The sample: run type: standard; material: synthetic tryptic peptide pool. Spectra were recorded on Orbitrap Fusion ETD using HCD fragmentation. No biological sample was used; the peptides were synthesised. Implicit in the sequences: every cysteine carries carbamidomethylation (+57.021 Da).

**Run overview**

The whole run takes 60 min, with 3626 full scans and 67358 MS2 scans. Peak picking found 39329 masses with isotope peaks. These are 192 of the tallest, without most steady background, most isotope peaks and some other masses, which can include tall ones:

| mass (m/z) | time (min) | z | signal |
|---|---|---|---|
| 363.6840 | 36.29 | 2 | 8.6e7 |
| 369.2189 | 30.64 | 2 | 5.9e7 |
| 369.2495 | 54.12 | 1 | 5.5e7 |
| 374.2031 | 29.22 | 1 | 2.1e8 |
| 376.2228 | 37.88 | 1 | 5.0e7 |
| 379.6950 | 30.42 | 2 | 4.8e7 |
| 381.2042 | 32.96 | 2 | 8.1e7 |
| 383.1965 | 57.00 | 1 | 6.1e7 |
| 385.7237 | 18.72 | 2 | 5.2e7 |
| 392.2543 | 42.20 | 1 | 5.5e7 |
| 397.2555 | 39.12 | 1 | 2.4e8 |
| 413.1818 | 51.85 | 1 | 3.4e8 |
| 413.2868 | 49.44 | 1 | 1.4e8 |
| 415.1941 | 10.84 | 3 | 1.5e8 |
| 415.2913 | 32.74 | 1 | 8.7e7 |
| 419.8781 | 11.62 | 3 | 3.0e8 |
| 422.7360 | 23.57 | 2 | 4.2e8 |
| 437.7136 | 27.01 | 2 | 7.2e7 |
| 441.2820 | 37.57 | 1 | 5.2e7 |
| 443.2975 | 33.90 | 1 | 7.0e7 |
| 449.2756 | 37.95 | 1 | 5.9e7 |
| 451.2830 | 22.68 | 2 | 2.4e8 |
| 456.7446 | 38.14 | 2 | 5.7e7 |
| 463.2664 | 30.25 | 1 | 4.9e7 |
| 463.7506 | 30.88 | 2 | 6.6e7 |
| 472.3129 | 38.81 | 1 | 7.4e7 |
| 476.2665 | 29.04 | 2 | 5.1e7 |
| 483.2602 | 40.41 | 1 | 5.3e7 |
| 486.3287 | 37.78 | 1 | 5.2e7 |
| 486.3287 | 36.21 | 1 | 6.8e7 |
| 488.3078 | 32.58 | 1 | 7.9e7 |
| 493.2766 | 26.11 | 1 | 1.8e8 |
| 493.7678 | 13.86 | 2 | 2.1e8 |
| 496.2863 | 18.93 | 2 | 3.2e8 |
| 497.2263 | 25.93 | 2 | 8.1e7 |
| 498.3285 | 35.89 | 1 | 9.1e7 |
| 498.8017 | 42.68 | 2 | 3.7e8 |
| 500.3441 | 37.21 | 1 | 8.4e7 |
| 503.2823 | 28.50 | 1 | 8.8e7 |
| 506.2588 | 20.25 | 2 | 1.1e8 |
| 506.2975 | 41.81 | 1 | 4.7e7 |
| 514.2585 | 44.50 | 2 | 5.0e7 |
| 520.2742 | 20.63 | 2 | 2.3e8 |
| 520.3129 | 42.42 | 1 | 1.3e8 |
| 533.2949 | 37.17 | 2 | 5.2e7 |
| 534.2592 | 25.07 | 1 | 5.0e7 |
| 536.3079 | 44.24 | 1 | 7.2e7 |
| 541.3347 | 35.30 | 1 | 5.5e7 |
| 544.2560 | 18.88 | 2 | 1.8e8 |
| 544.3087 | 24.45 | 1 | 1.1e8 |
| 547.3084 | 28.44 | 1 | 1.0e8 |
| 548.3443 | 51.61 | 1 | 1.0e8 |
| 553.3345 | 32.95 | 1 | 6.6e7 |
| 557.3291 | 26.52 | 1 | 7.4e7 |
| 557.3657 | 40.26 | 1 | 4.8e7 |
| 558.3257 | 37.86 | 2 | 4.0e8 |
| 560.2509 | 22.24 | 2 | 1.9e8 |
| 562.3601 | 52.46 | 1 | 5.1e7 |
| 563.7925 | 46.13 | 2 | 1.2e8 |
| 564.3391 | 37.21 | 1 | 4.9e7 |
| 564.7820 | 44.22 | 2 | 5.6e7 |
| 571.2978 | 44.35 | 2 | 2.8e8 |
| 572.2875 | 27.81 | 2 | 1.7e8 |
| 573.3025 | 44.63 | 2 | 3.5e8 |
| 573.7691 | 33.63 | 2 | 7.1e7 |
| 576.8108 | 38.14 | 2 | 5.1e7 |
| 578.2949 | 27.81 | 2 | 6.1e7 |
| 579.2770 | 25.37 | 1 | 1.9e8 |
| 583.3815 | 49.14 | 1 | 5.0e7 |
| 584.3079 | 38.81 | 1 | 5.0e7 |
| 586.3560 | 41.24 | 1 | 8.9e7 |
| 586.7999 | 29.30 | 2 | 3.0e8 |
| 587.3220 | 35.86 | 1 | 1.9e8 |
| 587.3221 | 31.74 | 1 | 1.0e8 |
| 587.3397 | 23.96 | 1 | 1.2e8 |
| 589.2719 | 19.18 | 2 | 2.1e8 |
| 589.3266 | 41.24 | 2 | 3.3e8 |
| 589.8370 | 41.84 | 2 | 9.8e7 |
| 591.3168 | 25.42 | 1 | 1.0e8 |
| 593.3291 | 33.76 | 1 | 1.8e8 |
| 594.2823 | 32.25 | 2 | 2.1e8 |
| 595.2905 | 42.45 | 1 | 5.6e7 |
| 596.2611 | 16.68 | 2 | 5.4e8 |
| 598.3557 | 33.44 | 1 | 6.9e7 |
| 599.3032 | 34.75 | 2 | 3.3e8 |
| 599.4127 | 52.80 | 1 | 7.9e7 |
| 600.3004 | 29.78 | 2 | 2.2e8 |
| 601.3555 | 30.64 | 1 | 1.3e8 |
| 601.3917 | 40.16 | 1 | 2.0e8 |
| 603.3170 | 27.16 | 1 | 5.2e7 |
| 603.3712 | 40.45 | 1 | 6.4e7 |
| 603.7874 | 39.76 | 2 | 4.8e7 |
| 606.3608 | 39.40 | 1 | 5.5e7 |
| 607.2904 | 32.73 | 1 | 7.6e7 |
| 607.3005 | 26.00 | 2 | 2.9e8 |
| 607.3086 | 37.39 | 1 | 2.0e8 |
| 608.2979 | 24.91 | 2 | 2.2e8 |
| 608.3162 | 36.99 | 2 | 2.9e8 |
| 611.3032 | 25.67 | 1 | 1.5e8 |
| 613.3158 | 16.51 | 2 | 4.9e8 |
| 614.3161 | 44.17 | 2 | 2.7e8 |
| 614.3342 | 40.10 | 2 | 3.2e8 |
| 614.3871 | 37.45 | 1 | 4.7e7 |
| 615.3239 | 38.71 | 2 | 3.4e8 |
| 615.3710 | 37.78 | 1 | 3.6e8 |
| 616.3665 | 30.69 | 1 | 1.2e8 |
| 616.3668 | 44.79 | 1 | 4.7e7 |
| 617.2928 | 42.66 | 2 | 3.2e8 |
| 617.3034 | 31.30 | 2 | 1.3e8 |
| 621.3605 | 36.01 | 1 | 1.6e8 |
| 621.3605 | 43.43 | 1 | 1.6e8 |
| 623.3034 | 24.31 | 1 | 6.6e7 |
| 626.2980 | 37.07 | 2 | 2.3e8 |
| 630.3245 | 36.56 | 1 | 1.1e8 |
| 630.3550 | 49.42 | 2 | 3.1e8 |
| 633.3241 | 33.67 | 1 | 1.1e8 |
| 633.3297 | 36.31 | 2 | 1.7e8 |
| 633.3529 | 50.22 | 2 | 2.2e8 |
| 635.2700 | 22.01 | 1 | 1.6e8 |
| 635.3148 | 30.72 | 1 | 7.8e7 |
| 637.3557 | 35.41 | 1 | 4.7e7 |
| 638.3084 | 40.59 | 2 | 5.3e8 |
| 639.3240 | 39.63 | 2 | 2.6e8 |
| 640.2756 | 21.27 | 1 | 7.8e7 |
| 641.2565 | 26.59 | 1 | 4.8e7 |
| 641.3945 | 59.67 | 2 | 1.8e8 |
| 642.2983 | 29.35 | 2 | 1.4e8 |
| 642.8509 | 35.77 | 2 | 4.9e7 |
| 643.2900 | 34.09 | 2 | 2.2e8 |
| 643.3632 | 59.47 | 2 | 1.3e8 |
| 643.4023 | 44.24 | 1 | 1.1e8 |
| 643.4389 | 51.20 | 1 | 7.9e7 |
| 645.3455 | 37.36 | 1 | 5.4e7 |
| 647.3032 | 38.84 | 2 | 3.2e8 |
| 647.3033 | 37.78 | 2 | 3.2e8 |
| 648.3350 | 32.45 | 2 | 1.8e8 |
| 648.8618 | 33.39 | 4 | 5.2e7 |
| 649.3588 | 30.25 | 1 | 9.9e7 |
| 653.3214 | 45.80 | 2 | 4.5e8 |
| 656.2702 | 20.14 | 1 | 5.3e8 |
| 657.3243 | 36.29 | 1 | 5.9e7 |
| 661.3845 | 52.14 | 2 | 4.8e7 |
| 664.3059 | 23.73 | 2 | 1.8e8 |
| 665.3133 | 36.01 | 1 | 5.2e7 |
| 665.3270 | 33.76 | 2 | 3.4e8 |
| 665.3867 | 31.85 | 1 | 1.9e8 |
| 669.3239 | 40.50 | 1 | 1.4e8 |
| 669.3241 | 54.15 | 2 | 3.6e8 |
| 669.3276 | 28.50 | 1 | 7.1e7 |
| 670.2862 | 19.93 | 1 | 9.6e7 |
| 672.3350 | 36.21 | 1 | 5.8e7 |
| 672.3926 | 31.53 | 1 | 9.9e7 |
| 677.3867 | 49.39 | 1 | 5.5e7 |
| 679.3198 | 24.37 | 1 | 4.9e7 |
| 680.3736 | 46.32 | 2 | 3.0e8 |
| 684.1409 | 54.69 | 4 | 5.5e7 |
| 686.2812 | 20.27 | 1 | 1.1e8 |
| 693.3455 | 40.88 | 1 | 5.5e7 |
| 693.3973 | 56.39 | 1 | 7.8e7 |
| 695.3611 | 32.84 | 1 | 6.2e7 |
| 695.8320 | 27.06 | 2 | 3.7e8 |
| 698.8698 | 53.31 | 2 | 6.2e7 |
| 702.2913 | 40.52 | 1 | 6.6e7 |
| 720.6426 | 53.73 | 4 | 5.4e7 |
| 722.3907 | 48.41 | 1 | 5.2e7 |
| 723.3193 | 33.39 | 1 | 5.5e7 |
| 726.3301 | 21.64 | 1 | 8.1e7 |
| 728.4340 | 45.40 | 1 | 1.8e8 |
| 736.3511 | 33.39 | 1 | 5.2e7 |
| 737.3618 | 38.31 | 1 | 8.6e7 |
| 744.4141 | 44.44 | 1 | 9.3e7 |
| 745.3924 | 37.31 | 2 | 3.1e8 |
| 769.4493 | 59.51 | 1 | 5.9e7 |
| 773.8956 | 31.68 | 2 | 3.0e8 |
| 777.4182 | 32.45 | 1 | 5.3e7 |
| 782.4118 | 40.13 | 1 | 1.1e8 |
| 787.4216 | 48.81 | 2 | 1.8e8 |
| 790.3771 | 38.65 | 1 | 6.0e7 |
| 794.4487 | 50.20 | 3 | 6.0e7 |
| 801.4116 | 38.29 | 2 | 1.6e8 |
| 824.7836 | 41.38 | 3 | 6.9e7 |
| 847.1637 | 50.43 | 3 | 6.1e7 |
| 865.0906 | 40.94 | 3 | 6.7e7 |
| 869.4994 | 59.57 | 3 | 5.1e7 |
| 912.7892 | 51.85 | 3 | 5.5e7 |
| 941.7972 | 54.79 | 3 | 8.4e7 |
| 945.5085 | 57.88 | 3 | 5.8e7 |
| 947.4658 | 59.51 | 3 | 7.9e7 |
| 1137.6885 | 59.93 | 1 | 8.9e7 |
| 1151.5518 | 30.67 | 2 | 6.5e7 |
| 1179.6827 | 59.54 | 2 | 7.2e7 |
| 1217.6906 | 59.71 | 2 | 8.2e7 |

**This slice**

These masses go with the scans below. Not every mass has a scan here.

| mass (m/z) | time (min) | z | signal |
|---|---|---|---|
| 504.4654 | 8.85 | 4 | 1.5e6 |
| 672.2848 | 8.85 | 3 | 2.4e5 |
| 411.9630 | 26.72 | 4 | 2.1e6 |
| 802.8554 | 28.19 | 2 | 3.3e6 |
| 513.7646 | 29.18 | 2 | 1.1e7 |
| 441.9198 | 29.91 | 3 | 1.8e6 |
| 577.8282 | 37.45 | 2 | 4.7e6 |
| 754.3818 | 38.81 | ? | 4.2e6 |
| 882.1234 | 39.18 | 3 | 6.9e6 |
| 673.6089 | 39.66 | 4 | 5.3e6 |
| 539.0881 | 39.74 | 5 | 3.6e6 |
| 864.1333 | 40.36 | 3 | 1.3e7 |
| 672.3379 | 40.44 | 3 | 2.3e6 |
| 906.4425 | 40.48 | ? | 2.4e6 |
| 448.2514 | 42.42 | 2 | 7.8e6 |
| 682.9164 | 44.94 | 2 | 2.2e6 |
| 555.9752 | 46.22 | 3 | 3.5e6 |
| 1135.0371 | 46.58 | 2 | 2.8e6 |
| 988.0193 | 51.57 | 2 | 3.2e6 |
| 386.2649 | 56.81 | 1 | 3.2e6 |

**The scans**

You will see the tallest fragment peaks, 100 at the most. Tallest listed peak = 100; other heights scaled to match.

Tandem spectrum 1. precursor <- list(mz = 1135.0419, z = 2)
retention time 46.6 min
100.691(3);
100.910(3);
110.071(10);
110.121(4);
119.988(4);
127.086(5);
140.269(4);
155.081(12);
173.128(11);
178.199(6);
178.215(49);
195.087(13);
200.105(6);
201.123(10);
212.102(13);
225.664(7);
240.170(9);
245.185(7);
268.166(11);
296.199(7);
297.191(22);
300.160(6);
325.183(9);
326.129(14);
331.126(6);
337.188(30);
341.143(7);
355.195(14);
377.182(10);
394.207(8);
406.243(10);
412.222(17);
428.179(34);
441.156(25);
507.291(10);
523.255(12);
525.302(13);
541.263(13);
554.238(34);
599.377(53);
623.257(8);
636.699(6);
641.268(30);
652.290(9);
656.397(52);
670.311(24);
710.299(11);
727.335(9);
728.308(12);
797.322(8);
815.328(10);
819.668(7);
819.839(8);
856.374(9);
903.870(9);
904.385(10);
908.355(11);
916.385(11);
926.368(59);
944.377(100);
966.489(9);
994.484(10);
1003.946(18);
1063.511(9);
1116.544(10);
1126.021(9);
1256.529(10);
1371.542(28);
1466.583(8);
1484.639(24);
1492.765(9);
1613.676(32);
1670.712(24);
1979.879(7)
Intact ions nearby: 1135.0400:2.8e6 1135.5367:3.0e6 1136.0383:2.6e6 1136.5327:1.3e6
Peptide: GHMDLSSSEPSQDIEGPGLSIL - very strong
Ion assignments: 110.071 immonium H | 127.086 int GP-CO | 155.081 int GP | 173.128 int LS-CO | 195.087 b2 | 201.123 int LS | 212.102 int GPG | 245.185 y2 | 268.166 int PGL | 300.160 int IEG | 325.183 int GPGL | 326.129 b3 | 331.126 int SQD | 341.143 int EGPG | 355.195 int PGLS | 428.179 int PSQD | 441.156 b4 | 541.263 int PSQDI | 554.238 b5 | 599.377 y6 | 623.257 b6-H2O | 641.268 b6 | 656.397 y7 | 670.311 int PSQDIE | 710.299 b7-H2O | 728.308 b7 | 797.322 b8-H2O | 815.328 b8 | 903.870 b18-H2O²⁺ | 904.385 b18-NH3²⁺ | 916.385 a9 | 926.368 b9-H2O | 944.377 b9 | 1003.946 b20-H2O²⁺ | 1126.021 precursor-H2O²⁺ | 1256.529 b12 | 1371.542 b13 | 1484.639 b14 | 1613.676 b15 | 1670.712 b16

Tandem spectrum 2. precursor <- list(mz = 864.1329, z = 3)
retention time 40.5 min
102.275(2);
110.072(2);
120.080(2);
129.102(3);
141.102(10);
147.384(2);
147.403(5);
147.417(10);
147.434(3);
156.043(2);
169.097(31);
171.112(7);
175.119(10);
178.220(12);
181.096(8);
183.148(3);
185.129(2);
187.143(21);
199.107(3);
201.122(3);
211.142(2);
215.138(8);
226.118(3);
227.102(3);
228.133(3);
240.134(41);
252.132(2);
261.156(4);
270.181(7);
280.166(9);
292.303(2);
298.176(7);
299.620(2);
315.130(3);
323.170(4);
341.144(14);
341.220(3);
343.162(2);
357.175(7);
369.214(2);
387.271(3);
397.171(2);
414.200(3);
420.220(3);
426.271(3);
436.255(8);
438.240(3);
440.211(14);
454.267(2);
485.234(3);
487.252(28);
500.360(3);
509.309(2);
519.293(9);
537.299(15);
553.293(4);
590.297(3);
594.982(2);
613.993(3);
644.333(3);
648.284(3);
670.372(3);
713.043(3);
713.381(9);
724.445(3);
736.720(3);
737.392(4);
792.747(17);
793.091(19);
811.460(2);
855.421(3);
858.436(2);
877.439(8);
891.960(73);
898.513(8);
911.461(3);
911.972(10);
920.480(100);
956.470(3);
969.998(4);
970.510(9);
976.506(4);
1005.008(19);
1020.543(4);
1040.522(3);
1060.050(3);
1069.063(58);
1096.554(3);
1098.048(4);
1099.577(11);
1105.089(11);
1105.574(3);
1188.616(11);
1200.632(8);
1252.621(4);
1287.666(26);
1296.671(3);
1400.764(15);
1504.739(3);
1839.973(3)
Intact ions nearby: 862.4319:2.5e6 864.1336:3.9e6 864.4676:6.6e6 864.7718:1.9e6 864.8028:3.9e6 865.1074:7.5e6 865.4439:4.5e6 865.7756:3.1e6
Peptide: TLPAAPTVPQDVISTSNSSSHLLVR - very strong
Ion assignments: 110.072 immonium H | 175.119 y1 | 187.143 a2 | 215.138 b2 | 240.134 int PAA | 280.166 int PTV-H2O | 298.176 int PTV | 341.144 int PQD | 343.162 int QDV | 369.214 int APTV | 387.271 y3 | 426.271 a5 | 436.255 b5-H2O | 438.240 int PAAPT | 440.211 int VPQD | 454.267 b5 | 500.360 y4 | 537.299 int PAAPTV | 553.293 int PQDVI | 644.333 y12²⁺ | 724.445 y6 | 792.747 y23³⁺ | 793.091 y23³⁺ M+1 | 811.460 y7 | 898.513 y8 | 911.461 y17-H2O²⁺ | 911.972 y17-NH3²⁺ | 920.480 y17²⁺ | 969.998 y18²⁺ | 1020.543 y19²⁺ | 1060.050 y20-H2O²⁺ | 1069.063 y20²⁺ | 1099.577 y10 | 1188.616 y23²⁺ | 1200.632 y11 | 1287.666 y12 | 1400.764 y13 | 1839.973 y17

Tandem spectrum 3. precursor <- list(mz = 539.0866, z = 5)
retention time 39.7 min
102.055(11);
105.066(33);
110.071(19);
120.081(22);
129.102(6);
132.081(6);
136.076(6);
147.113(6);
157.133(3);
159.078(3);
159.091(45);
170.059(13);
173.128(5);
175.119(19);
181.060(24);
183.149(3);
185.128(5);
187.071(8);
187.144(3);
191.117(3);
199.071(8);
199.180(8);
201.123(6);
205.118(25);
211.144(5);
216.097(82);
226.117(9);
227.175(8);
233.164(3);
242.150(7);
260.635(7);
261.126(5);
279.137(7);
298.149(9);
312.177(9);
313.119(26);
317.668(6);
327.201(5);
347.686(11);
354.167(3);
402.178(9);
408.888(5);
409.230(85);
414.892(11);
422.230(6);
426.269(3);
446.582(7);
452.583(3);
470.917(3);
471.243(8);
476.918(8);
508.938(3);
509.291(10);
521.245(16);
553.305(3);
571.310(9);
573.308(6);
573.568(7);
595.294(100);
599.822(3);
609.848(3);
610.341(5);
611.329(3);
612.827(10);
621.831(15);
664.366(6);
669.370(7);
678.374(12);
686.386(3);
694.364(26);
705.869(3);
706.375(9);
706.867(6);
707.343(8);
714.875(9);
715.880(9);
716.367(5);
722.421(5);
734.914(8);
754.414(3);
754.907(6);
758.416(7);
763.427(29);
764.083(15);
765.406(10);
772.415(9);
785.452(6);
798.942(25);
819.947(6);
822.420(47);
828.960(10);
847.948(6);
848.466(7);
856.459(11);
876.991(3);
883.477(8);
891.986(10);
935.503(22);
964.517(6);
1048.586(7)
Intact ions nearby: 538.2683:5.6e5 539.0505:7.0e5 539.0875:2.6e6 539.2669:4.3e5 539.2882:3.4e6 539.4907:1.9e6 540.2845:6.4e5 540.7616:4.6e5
Peptide: SQWPQSAHILLGSHTLLGAVGEPHR - very strong
Ion assignments: 102.055 immonium E | 110.071 immonium H | 159.078 int SA | 159.091 immonium W | 175.119 y1 | 187.071 int GE | 199.071 b2-NH3 | 199.180 int IL-CO | 205.118 y3²⁺ | 216.097 b2 | 226.117 int PQ | 227.175 int IL | 242.150 int LGA | 260.635 y4-H2O²⁺ | 261.126 y4-NH3²⁺ | 298.149 y5²⁺ | 312.177 y2 | 347.686 y6²⁺ | 402.178 b3 | 409.230 y3 | 521.245 y4-NH3 | 595.294 y5 | 694.364 y6 | 706.867 y14-H2O²⁺ | 715.880 y14²⁺ | 764.083 y22³⁺ | 765.406 y7 | 772.415 y15²⁺ | 822.420 y8 | 828.960 y16²⁺ | 876.991 y17-NH3²⁺ | 935.503 y9 | 1048.586 y10

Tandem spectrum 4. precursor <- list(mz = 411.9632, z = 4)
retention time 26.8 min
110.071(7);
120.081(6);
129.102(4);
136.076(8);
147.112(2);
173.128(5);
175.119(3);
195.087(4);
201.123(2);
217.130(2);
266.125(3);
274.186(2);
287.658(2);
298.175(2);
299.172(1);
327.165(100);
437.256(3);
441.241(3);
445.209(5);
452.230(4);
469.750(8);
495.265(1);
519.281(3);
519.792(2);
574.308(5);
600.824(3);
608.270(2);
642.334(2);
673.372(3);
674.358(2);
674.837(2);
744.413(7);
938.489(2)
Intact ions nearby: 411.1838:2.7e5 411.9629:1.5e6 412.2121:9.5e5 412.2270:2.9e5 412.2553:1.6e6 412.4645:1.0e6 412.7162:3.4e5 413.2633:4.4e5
Peptide: PSLM[+15.9949]YVGHAVHYVR - very strong
Ion assignments: 110.071 immonium H | 136.076 immonium Y | 175.119 y1 | 266.125 int GHA | 274.186 y2 | 287.658 y4²⁺ | 298.175 b3 | 437.256 y3 | 441.241 y7²⁺ | 445.209 b4 | 469.750 y8²⁺ | 519.281 y9²⁺ | 574.308 y4 | 600.824 y10²⁺ | 608.270 b5 | 673.372 y5 | 744.413 y6 | 938.489 y8

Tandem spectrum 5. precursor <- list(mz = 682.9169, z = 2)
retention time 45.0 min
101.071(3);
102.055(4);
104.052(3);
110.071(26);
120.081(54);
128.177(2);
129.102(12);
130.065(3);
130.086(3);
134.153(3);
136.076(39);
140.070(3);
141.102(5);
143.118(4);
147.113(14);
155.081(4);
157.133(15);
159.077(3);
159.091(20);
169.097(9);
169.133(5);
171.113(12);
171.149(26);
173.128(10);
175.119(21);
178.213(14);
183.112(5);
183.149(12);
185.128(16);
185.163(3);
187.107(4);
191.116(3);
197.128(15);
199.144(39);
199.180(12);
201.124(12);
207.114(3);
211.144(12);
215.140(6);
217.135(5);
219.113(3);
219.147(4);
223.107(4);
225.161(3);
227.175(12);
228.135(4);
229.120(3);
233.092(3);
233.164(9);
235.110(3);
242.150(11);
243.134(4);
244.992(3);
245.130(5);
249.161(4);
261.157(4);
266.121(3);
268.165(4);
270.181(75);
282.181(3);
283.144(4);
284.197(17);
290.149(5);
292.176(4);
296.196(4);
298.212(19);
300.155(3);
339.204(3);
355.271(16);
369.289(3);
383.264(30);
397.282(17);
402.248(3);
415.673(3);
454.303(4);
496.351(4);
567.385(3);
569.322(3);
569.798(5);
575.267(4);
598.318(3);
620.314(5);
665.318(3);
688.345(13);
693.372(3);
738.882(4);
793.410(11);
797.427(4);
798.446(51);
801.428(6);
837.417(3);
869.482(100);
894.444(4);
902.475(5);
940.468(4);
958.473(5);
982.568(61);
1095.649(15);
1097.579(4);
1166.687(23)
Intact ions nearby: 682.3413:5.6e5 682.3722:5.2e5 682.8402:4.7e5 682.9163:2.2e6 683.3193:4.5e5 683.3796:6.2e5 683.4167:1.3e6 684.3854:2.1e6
Peptide: VVALLADPALGVAR - very strong
Ion assignments: 141.102 int PA-CO | 143.118 int VA-CO | 157.133 int AL-CO | 169.097 int PA | 171.113 int VA | 171.149 a2 | 175.119 y1 | 185.128 int AL | 199.144 b2 | 199.180 int LL-CO | 227.175 int LL | 228.135 int GVA | 242.150 int ALG | 270.181 b3 | 282.181 int PAL | 284.197 int VAL | 298.212 int ALL | 300.155 int LAD | 339.204 int PALG | 355.271 a4 | 383.264 b4 | 397.282 int VALL | 402.248 y4 | 496.351 b5 | 567.385 b6 | 798.446 y8 | 869.482 y9 | 982.568 y10 | 1095.649 y11 | 1166.687 y12

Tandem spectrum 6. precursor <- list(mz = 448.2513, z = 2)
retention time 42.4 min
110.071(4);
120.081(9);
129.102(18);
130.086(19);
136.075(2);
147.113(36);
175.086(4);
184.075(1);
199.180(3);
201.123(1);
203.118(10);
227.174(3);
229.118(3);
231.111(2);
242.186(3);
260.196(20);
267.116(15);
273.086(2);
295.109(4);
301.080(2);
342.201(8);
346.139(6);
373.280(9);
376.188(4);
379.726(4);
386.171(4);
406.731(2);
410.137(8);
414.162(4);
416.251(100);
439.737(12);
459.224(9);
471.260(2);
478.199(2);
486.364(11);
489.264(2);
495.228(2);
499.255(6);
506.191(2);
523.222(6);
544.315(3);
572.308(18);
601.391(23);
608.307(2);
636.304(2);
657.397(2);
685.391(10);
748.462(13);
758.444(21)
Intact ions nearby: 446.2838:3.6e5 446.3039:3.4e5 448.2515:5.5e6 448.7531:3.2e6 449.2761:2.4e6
Peptide: M[+15.9949]FDLLLK - very strong
Ion assignments: 120.081 immonium F | 129.102 y1-H2O | 130.086 y1-NH3 | 147.113 y1 | 199.180 int LL-CO | 201.123 int DL-CO | 227.174 int LL | 229.118 int DL | 231.111 b2-CH4SO | 242.186 y2-H2O | 260.196 y2 | 267.116 a2 | 295.109 b2 | 342.201 int DLL | 346.139 b3-CH4SO | 373.280 y3 | 376.188 int FDL | 410.137 b3 | 416.251 precursor-CH4SO²⁺ | 439.737 precursor-NH3²⁺ | 459.224 b4-CH4SO | 486.364 y4 | 489.264 int FDLL | 495.228 a4 | 523.222 b4 | 572.308 b5-CH4SO | 601.391 y5 | 608.307 a5 | 636.304 b5 | 685.391 b6-CH4SO | 748.462 y6

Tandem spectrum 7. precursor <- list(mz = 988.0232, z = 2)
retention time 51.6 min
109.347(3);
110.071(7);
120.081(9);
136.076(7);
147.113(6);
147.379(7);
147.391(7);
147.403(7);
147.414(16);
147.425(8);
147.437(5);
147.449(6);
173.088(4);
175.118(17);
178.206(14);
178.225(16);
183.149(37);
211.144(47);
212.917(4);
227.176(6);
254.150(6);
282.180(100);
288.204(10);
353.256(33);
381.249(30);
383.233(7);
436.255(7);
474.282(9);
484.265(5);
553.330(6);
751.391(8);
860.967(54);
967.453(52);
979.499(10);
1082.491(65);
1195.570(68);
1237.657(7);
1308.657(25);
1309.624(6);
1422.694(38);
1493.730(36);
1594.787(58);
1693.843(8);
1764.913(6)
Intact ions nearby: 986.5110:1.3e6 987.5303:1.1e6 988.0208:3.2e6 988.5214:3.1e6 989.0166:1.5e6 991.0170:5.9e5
Peptide: PLAVTANLIDSENYWLR - strong
Ion assignments: 136.076 immonium Y | 173.088 int TA | 175.118 y1 | 183.149 a2 | 211.144 b2 | 227.176 int LI | 282.180 b3 | 288.204 y2 | 353.256 a4 | 381.249 b4 | 474.282 y3 | 553.330 b6 | 751.391 y5 | 967.453 y7 | 979.499 precursor-NH3²⁺ | 1082.491 y8 | 1195.570 y9 | 1308.657 y10 | 1422.694 y11 | 1493.730 y12 | 1594.787 y13 | 1693.843 y14 | 1764.913 y15

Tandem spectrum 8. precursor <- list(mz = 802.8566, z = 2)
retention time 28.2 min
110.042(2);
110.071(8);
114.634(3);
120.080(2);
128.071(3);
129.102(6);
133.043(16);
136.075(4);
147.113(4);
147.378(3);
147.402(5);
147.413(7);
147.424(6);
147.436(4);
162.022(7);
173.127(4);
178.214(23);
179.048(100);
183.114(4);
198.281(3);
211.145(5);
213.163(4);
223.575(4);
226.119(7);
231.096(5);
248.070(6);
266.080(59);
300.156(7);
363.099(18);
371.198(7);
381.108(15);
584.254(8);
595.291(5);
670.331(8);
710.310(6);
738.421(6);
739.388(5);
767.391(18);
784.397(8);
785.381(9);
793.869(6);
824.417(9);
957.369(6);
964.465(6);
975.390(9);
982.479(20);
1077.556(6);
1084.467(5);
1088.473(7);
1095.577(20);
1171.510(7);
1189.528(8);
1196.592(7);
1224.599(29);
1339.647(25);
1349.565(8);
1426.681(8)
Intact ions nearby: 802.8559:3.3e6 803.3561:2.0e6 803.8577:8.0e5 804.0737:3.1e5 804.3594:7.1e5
Peptide: VGVCTLHGGTLEDSC - very strong
Ion assignments: 110.071 immonium H | 129.102 a2 | 133.043 immonium C(cam) | 179.048 y1 | 248.070 y2-H2O | 266.080 y2 | 363.099 y3-H2O | 381.108 y3 | 670.331 b13²⁺ | 739.388 a7 | 767.391 b7 | 793.869 precursor-H2O²⁺ | 824.417 b8 | 957.369 y9-H2O | 964.465 b10-H2O | 975.390 y9 | 982.479 b10 | 1077.556 b11-H2O | 1088.473 y10 | 1095.577 b11 | 1171.510 y11-H2O | 1189.528 y11 | 1224.599 b12 | 1339.647 b13 | 1349.565 y12 | 1426.681 b14

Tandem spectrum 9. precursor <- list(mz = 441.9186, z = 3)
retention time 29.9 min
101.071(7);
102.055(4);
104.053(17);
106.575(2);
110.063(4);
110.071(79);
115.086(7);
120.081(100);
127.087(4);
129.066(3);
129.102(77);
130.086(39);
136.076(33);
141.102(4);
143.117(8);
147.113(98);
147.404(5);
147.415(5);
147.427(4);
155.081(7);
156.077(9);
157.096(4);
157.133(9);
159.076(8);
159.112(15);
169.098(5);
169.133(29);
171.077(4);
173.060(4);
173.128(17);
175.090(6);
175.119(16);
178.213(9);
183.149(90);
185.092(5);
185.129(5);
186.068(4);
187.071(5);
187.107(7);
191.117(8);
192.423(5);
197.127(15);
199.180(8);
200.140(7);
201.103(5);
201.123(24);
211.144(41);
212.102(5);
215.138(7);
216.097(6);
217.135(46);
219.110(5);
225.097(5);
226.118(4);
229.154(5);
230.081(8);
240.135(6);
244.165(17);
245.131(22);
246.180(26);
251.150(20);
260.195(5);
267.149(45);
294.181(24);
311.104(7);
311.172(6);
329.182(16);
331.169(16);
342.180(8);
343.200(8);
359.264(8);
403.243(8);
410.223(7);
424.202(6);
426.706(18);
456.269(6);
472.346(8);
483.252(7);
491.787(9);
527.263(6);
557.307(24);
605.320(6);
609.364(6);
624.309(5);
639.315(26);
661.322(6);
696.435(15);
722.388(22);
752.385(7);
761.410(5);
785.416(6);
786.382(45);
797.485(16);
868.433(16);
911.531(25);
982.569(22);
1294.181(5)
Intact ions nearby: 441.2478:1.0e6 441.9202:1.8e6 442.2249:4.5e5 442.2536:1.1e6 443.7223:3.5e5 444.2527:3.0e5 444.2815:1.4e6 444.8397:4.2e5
Peptide: PLMANTSHILVK - very strong
Ion assignments: 104.053 immonium M | 110.071 immonium H | 129.102 y1-H2O | 130.086 y1-NH3 | 147.113 y1 | 183.149 a2 | 211.144 b2 | 229.154 y2-NH3 | 246.180 y2 | 342.180 b3 | 359.264 y3 | 426.706 b8²⁺ | 456.269 y8²⁺ | 472.346 y4 | 483.252 b9²⁺ | 491.787 y9²⁺ | 527.263 b5 | 557.307 y10²⁺ | 696.435 y6 | 797.485 y7 | 911.531 y8 | 982.569 y9

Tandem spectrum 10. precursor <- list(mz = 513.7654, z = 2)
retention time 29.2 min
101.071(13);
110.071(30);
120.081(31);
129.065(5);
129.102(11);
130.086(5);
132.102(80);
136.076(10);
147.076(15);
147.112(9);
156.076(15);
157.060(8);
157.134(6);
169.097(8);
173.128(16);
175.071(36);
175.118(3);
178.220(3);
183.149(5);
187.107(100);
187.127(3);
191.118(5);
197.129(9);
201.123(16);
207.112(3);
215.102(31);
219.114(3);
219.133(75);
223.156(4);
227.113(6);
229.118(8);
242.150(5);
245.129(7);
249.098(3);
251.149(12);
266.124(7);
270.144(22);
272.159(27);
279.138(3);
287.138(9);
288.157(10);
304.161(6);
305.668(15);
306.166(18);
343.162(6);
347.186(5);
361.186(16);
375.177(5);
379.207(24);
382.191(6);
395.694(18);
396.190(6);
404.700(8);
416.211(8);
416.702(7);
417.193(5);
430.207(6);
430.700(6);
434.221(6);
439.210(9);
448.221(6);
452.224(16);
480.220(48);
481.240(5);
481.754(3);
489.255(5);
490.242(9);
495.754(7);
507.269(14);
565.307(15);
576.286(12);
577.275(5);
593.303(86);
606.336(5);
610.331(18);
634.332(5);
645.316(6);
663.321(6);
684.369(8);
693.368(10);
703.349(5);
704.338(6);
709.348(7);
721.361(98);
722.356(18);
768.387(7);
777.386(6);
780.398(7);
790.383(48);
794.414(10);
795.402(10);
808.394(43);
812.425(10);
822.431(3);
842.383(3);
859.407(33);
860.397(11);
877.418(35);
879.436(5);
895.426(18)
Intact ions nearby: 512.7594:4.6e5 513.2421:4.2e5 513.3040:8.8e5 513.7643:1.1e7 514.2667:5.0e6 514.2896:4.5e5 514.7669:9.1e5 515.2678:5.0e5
Peptide: DVQHLQSSL - very strong
Ion assignments: 101.071 immonium Q | 110.071 immonium H | 132.102 y1 | 147.076 int SS-CO | 157.060 int SS-H2O | 175.071 int SS | 187.107 a2 | 201.123 y2-H2O | 215.102 b2 | 219.133 y2 | 223.156 int HL-CO | 242.150 int LQ | 251.149 int HL | 266.124 int QH | 288.157 y3-H2O | 306.166 y3 | 343.162 b3 | 361.186 b6²⁺ | 379.207 int QHL | 395.694 b7-H2O²⁺ | 396.190 b7-NH3²⁺ | 404.700 b7²⁺ | 416.211 y4-H2O | 417.193 y4-NH3 | 434.221 y4 | 439.210 b8-H2O²⁺ | 448.221 b8²⁺ | 452.224 a4 | 480.220 b4 | 507.269 int QHLQ | 565.307 a5 | 593.303 b5 | 684.369 y6 | 693.368 a6 | 703.349 b6-H2O | 704.338 b6-NH3 | 721.361 b6 | 722.356 b6 M+1 | 780.398 a7 | 790.383 b7-H2O | 794.414 y7-H2O | 795.402 y7-NH3 | 808.394 b7 | 812.425 y7 | 877.418 b8-H2O | 895.426 b8

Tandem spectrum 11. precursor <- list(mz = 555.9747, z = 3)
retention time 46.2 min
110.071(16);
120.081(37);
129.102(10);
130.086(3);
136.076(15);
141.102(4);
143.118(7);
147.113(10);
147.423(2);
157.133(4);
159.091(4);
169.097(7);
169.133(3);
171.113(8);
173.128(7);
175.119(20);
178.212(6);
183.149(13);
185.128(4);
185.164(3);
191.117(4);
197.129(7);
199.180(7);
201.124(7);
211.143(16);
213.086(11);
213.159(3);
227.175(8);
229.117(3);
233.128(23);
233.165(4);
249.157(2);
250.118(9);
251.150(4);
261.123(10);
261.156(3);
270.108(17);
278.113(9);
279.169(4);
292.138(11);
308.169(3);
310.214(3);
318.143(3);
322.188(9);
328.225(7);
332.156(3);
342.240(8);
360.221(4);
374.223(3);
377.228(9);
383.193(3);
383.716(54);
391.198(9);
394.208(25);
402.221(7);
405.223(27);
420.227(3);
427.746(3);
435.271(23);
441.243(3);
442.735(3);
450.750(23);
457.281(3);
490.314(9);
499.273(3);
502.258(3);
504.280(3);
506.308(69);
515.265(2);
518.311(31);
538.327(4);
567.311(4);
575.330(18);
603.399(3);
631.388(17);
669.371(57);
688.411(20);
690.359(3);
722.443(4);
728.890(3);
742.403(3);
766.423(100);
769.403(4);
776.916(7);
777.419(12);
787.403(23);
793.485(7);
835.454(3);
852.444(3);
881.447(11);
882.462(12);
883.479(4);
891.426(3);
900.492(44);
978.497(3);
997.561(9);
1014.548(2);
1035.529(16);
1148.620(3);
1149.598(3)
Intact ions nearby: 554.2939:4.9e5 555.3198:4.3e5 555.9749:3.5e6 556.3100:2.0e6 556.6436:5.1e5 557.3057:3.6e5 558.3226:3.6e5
Peptide: LPGHLLGPDPYALFR - very strong
Ion assignments: 110.071 immonium H | 120.081 immonium F | 136.076 immonium Y | 143.118 int LG-CO | 157.133 int AL-CO | 171.113 int LG | 175.119 y1 | 183.149 a2 | 185.128 int AL | 199.180 int LL-CO | 211.143 b2 | 213.086 int PD | 227.175 int LL | 233.128 int PY-CO | 233.165 int LF-CO | 251.150 int HL | 261.123 int PY | 261.156 int LF | 270.108 int GPD | 292.138 int PGH | 308.169 int GHL | 322.188 y2 | 332.156 int PYA | 377.228 a4 | 383.193 int LGPD | 383.716 y6²⁺ | 405.223 b4 | 435.271 y3 | 450.750 b9²⁺ | 490.314 a5 | 499.273 b10²⁺ | 506.308 y4 | 518.311 b5 | 575.330 int PGHLLG | 603.399 a6 | 631.388 b6 | 669.371 y5 | 688.411 b7 | 766.423 y6 | 776.916 y14²⁺ | 777.419 y14²⁺ M+1 | 881.447 y7 | 900.492 b9 | 978.497 y8 | 997.561 b10 | 1035.529 y9 | 1148.620 y10

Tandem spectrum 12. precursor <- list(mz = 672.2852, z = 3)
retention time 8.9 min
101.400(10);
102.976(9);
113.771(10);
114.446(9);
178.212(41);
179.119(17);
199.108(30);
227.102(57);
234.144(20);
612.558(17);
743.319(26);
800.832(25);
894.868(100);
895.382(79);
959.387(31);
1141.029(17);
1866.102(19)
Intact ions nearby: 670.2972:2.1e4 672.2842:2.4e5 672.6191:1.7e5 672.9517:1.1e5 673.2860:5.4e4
Peptide: PESTDSGNTHQTHMEESK - strong
Ion assignments: 199.108 a2 | 227.102 b2 | 234.144 y2 | 743.319 y13²⁺ | 800.832 y14²⁺ | 894.868 y16²⁺ | 895.382 y16²⁺ M+1 | 959.387 y17²⁺

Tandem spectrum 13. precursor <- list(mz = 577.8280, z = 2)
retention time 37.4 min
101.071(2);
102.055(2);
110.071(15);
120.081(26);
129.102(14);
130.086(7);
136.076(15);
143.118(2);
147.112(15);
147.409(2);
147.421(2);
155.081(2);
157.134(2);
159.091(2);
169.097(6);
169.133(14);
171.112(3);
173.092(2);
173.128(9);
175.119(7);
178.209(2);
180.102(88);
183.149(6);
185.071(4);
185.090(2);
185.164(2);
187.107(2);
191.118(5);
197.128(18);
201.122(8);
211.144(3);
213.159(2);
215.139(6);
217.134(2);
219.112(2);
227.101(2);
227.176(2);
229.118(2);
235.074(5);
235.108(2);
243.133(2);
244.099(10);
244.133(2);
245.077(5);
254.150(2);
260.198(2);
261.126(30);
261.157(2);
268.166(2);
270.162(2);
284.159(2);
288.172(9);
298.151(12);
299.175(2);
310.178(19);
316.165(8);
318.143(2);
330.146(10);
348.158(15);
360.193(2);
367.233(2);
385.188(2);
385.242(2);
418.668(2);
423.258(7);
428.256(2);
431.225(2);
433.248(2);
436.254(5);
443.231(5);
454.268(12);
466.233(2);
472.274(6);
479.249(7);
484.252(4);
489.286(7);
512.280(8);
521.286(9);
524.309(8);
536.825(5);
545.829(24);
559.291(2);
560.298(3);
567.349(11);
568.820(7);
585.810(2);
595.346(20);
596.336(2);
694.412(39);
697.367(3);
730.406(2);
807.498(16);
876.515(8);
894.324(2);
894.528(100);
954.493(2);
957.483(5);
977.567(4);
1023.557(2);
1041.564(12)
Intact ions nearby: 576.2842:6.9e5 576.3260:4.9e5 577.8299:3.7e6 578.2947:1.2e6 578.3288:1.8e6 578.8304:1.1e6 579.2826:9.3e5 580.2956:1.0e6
Peptide: LM[+15.9949]SIVATIYK - very strong
Ion assignments: 129.102 y1-H2O | 130.086 y1-NH3 | 136.076 immonium Y | 143.118 int VA-CO | 147.112 y1 | 155.081 int AT-H2O | 171.112 int VA | 173.092 int AT | 173.128 int SI-CO | 185.164 int IV-CO | 197.128 b2-CH4SO | 201.122 int SI | 213.159 int IV | 215.139 int TI | 235.074 int M[+15.9949]S | 261.126 b2 | 284.159 b3-CH4SO | 310.178 y2 | 330.146 b3-H2O | 348.158 b3 | 385.242 int IVAT | 423.258 y3 | 443.231 b4-H2O | 489.286 y9-CH4SO²⁺ | 512.280 y9-H2O²⁺ | 521.286 y9²⁺ | 524.309 y4 | 545.829 precursor-CH4SO²⁺ | 567.349 b6-CH4SO | 568.820 precursor-H2O²⁺ | 595.346 y5 | 694.412 y6 | 807.498 y7 | 876.515 y8-H2O | 894.528 y8 | 977.567 y9-CH4SO | 1023.557 y9-H2O | 1041.564 y9

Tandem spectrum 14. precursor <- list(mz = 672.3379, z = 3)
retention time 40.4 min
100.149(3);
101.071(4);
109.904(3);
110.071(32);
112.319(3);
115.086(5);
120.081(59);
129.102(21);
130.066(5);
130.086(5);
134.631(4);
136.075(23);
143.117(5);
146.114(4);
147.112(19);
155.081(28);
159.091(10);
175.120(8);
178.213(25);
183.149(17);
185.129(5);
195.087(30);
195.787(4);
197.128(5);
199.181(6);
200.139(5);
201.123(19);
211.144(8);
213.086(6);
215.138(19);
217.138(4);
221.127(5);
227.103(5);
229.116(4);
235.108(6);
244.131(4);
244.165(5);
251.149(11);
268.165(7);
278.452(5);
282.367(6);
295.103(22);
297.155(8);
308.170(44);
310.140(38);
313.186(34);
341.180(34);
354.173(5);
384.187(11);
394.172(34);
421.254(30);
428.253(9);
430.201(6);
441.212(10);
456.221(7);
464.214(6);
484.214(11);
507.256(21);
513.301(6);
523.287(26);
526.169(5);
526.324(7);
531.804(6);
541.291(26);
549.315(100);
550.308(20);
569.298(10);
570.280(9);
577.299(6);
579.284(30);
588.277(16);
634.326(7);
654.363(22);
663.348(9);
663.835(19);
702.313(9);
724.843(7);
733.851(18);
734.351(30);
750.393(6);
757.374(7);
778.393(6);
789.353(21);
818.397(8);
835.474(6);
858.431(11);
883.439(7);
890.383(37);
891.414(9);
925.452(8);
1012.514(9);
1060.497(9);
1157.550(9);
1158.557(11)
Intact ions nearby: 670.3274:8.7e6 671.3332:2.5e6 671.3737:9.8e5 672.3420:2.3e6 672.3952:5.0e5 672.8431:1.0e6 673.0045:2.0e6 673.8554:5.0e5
Peptide: GHLLQPPDPGLTSNFGHLD - very strong
Ion assignments: 101.071 immonium Q | 110.071 immonium H | 120.081 immonium F | 195.087 b2 | 229.116 y2-H2O | 268.165 int PGL | 308.170 b3 | 310.140 int PPD | 384.187 y3 | 421.254 b4 | 441.212 y4 | 464.214 int PPDPG | 549.315 b5 | 570.280 y5-H2O | 577.299 int PPDPGL | 579.284 y11²⁺ | 588.277 y5 | 702.313 y6 | 724.843 y14-H2O²⁺ | 733.851 y14²⁺ | 734.351 y14²⁺ M+1 | 789.353 y7 | 858.431 b8 | 890.383 y8 | 1012.514 b10 | 1060.497 y10 | 1157.550 y11 | 1158.557 y11 M+1

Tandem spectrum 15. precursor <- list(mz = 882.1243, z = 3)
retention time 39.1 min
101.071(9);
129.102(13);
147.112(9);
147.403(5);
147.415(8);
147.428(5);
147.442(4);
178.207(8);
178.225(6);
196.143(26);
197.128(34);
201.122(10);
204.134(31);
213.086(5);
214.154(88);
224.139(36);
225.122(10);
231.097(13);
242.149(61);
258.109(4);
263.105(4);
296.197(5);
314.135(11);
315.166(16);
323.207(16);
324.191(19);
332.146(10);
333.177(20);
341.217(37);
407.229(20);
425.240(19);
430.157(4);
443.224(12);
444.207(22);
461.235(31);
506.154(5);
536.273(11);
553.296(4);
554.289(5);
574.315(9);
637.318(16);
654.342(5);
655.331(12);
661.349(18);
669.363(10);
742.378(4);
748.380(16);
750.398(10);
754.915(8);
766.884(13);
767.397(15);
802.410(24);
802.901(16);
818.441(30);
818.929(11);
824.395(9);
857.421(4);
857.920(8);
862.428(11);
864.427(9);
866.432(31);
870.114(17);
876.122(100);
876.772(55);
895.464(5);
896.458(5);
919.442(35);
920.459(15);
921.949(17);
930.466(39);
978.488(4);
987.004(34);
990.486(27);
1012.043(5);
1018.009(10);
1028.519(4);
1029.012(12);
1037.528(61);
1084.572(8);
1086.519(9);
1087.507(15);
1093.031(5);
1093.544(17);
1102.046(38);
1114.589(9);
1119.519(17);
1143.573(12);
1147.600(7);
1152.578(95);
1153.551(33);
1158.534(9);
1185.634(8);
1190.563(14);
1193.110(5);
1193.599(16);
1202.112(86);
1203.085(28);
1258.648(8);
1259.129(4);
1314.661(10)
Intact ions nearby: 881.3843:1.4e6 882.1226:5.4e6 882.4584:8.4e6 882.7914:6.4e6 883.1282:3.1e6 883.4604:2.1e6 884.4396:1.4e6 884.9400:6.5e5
Peptide: QLVTETLQQASRVAEAGNSSIQEGK - very strong
Ion assignments: 101.071 a1 | 129.102 y1-H2O | 147.112 y1 | 201.122 int VT | 204.134 y2 | 213.086 int TE-H2O | 214.154 a2 | 224.139 b2-H2O | 225.122 b2-NH3 | 231.097 int TE | 242.149 b2 | 258.109 int QE | 314.135 int TET-H2O | 315.166 y3-H2O | 323.207 b3-H2O | 324.191 b3-NH3 | 332.146 int TET | 333.177 y3 | 341.217 b3 | 425.240 b4-NH3 | 443.224 y4-H2O | 444.207 y4-NH3 | 461.235 y4 | 553.296 b5-H2O | 554.289 b5-NH3 | 574.315 y5 | 654.342 b6-H2O | 655.331 b6-NH3 | 661.349 y6 | 669.363 b12-H2O²⁺ | 748.380 y7 | 754.915 b14-NH3²⁺ | 766.884 y15²⁺ | 767.397 y15²⁺ M+1 | 802.410 y16²⁺ | 802.901 y16²⁺ M+1 | 818.929 b15-H2O²⁺ | 857.421 y17-H2O²⁺ | 857.920 y17-NH3²⁺ | 862.428 y8 | 866.432 y17²⁺ | 876.122 precursor-H2O³⁺ | 896.458 b8-NH3 | 919.442 y9 | 920.459 y9 M+1 | 921.949 y18-NH3²⁺ | 930.466 y18²⁺ | 978.488 y19-NH3²⁺ | 987.004 y19²⁺ | 990.486 y10 | 1028.519 y20-H2O²⁺ | 1029.012 y20-NH3²⁺ | 1037.528 y20²⁺ | 1093.031 y21-H2O²⁺ | 1093.544 y21-NH3²⁺ | 1102.046 y21²⁺ | 1119.519 y11 | 1143.573 y22-H2O²⁺ | 1147.600 b22-H2O²⁺ | 1152.578 y22²⁺ | 1190.563 y12 | 1193.110 y23-H2O²⁺ | 1193.599 y23-NH3²⁺ | 1202.112 y23²⁺ | 1258.648 y24²⁺ | 1259.129 y24²⁺ M+1

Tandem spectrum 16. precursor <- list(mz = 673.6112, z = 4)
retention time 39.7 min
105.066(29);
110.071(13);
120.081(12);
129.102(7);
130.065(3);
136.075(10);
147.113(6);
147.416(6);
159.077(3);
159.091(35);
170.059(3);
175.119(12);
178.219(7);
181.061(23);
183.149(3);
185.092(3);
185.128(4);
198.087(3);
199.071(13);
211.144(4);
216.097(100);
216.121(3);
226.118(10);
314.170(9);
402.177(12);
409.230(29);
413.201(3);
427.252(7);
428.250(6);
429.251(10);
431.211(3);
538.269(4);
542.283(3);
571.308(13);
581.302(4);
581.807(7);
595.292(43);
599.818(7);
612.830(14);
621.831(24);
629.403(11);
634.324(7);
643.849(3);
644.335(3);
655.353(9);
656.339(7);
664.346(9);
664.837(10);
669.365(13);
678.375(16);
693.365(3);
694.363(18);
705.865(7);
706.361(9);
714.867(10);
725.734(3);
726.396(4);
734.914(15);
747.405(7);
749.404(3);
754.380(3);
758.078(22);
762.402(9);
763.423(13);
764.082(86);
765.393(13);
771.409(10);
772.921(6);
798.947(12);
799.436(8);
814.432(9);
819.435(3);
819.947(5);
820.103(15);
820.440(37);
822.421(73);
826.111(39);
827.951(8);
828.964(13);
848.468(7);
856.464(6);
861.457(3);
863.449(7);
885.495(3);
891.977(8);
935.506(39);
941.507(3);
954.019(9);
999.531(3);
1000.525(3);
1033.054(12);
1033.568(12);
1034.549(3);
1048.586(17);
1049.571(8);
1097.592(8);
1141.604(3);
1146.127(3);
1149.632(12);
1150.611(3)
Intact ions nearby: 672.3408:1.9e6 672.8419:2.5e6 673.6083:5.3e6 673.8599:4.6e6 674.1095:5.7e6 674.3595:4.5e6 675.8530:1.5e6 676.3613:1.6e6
The same neutral mass as scan 3, at another charge and at about the same time. Recurring here: scan 3's y5, y6, y7, y8, y9, y10, y16²⁺ and y22³⁺.
Peptide: SQWPQSAHILLGSHTLLGAVGEPHR - very strong
Ion assignments: 110.071 immonium H | 159.077 int SA | 159.091 immonium W | 175.119 y1 | 198.087 b2-H2O | 199.071 b2-NH3 | 216.097 b2 | 226.118 int PQ | 402.177 b3 | 409.230 y3 | 538.269 y4 | 595.292 y5 | 634.324 int PQSAHI | 643.849 y12²⁺ | 694.363 y6 | 763.423 y15-H2O²⁺ | 764.082 y22³⁺ | 765.393 y7 | 819.947 y16-H2O²⁺ | 820.440 y16-NH3²⁺ | 822.421 y8 | 826.111 y23³⁺ | 828.964 y16²⁺ | 885.495 y17²⁺ | 935.506 y9 | 954.019 y18²⁺ | 999.531 b19²⁺ | 1033.054 y20²⁺ | 1033.568 y20²⁺ M+1 | 1048.586 y10 | 1149.632 y11

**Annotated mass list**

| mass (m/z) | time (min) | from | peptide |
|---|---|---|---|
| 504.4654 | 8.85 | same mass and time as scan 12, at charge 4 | PESTDSGNTHQTHMEESK |
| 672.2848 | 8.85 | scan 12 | PESTDSGNTHQTHMEESK |
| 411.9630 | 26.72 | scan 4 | PSLM[+15.9949]YVGHAVHYVR |
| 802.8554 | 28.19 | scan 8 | VGVCTLHGGTLEDSC |
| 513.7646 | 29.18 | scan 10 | DVQHLQSSL |
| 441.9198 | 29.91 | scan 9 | PLMANTSHILVK |
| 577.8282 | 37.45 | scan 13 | LM[+15.9949]SIVATIYK |
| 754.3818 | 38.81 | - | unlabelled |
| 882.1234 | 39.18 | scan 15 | QLVTETLQQASRVAEAGNSSIQEGK |
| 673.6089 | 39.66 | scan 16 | SQWPQSAHILLGSHTLLGAVGEPHR |
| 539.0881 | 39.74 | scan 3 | SQWPQSAHILLGSHTLLGAVGEPHR |
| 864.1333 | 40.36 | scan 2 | TLPAAPTVPQDVISTSNSSSHLLVR |
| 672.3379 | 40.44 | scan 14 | GHLLQPPDPGLTSNFGHLD |
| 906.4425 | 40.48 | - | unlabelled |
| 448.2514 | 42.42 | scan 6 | M[+15.9949]FDLLLK |
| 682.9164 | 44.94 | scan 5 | VVALLADPALGVAR |
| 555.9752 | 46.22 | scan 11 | LPGHLLGPDPYALFR |
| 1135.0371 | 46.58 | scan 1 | GHMDLSSSEPSQDIEGPGLSIL |
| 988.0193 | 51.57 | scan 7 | PLAVTANLIDSENYWLR |
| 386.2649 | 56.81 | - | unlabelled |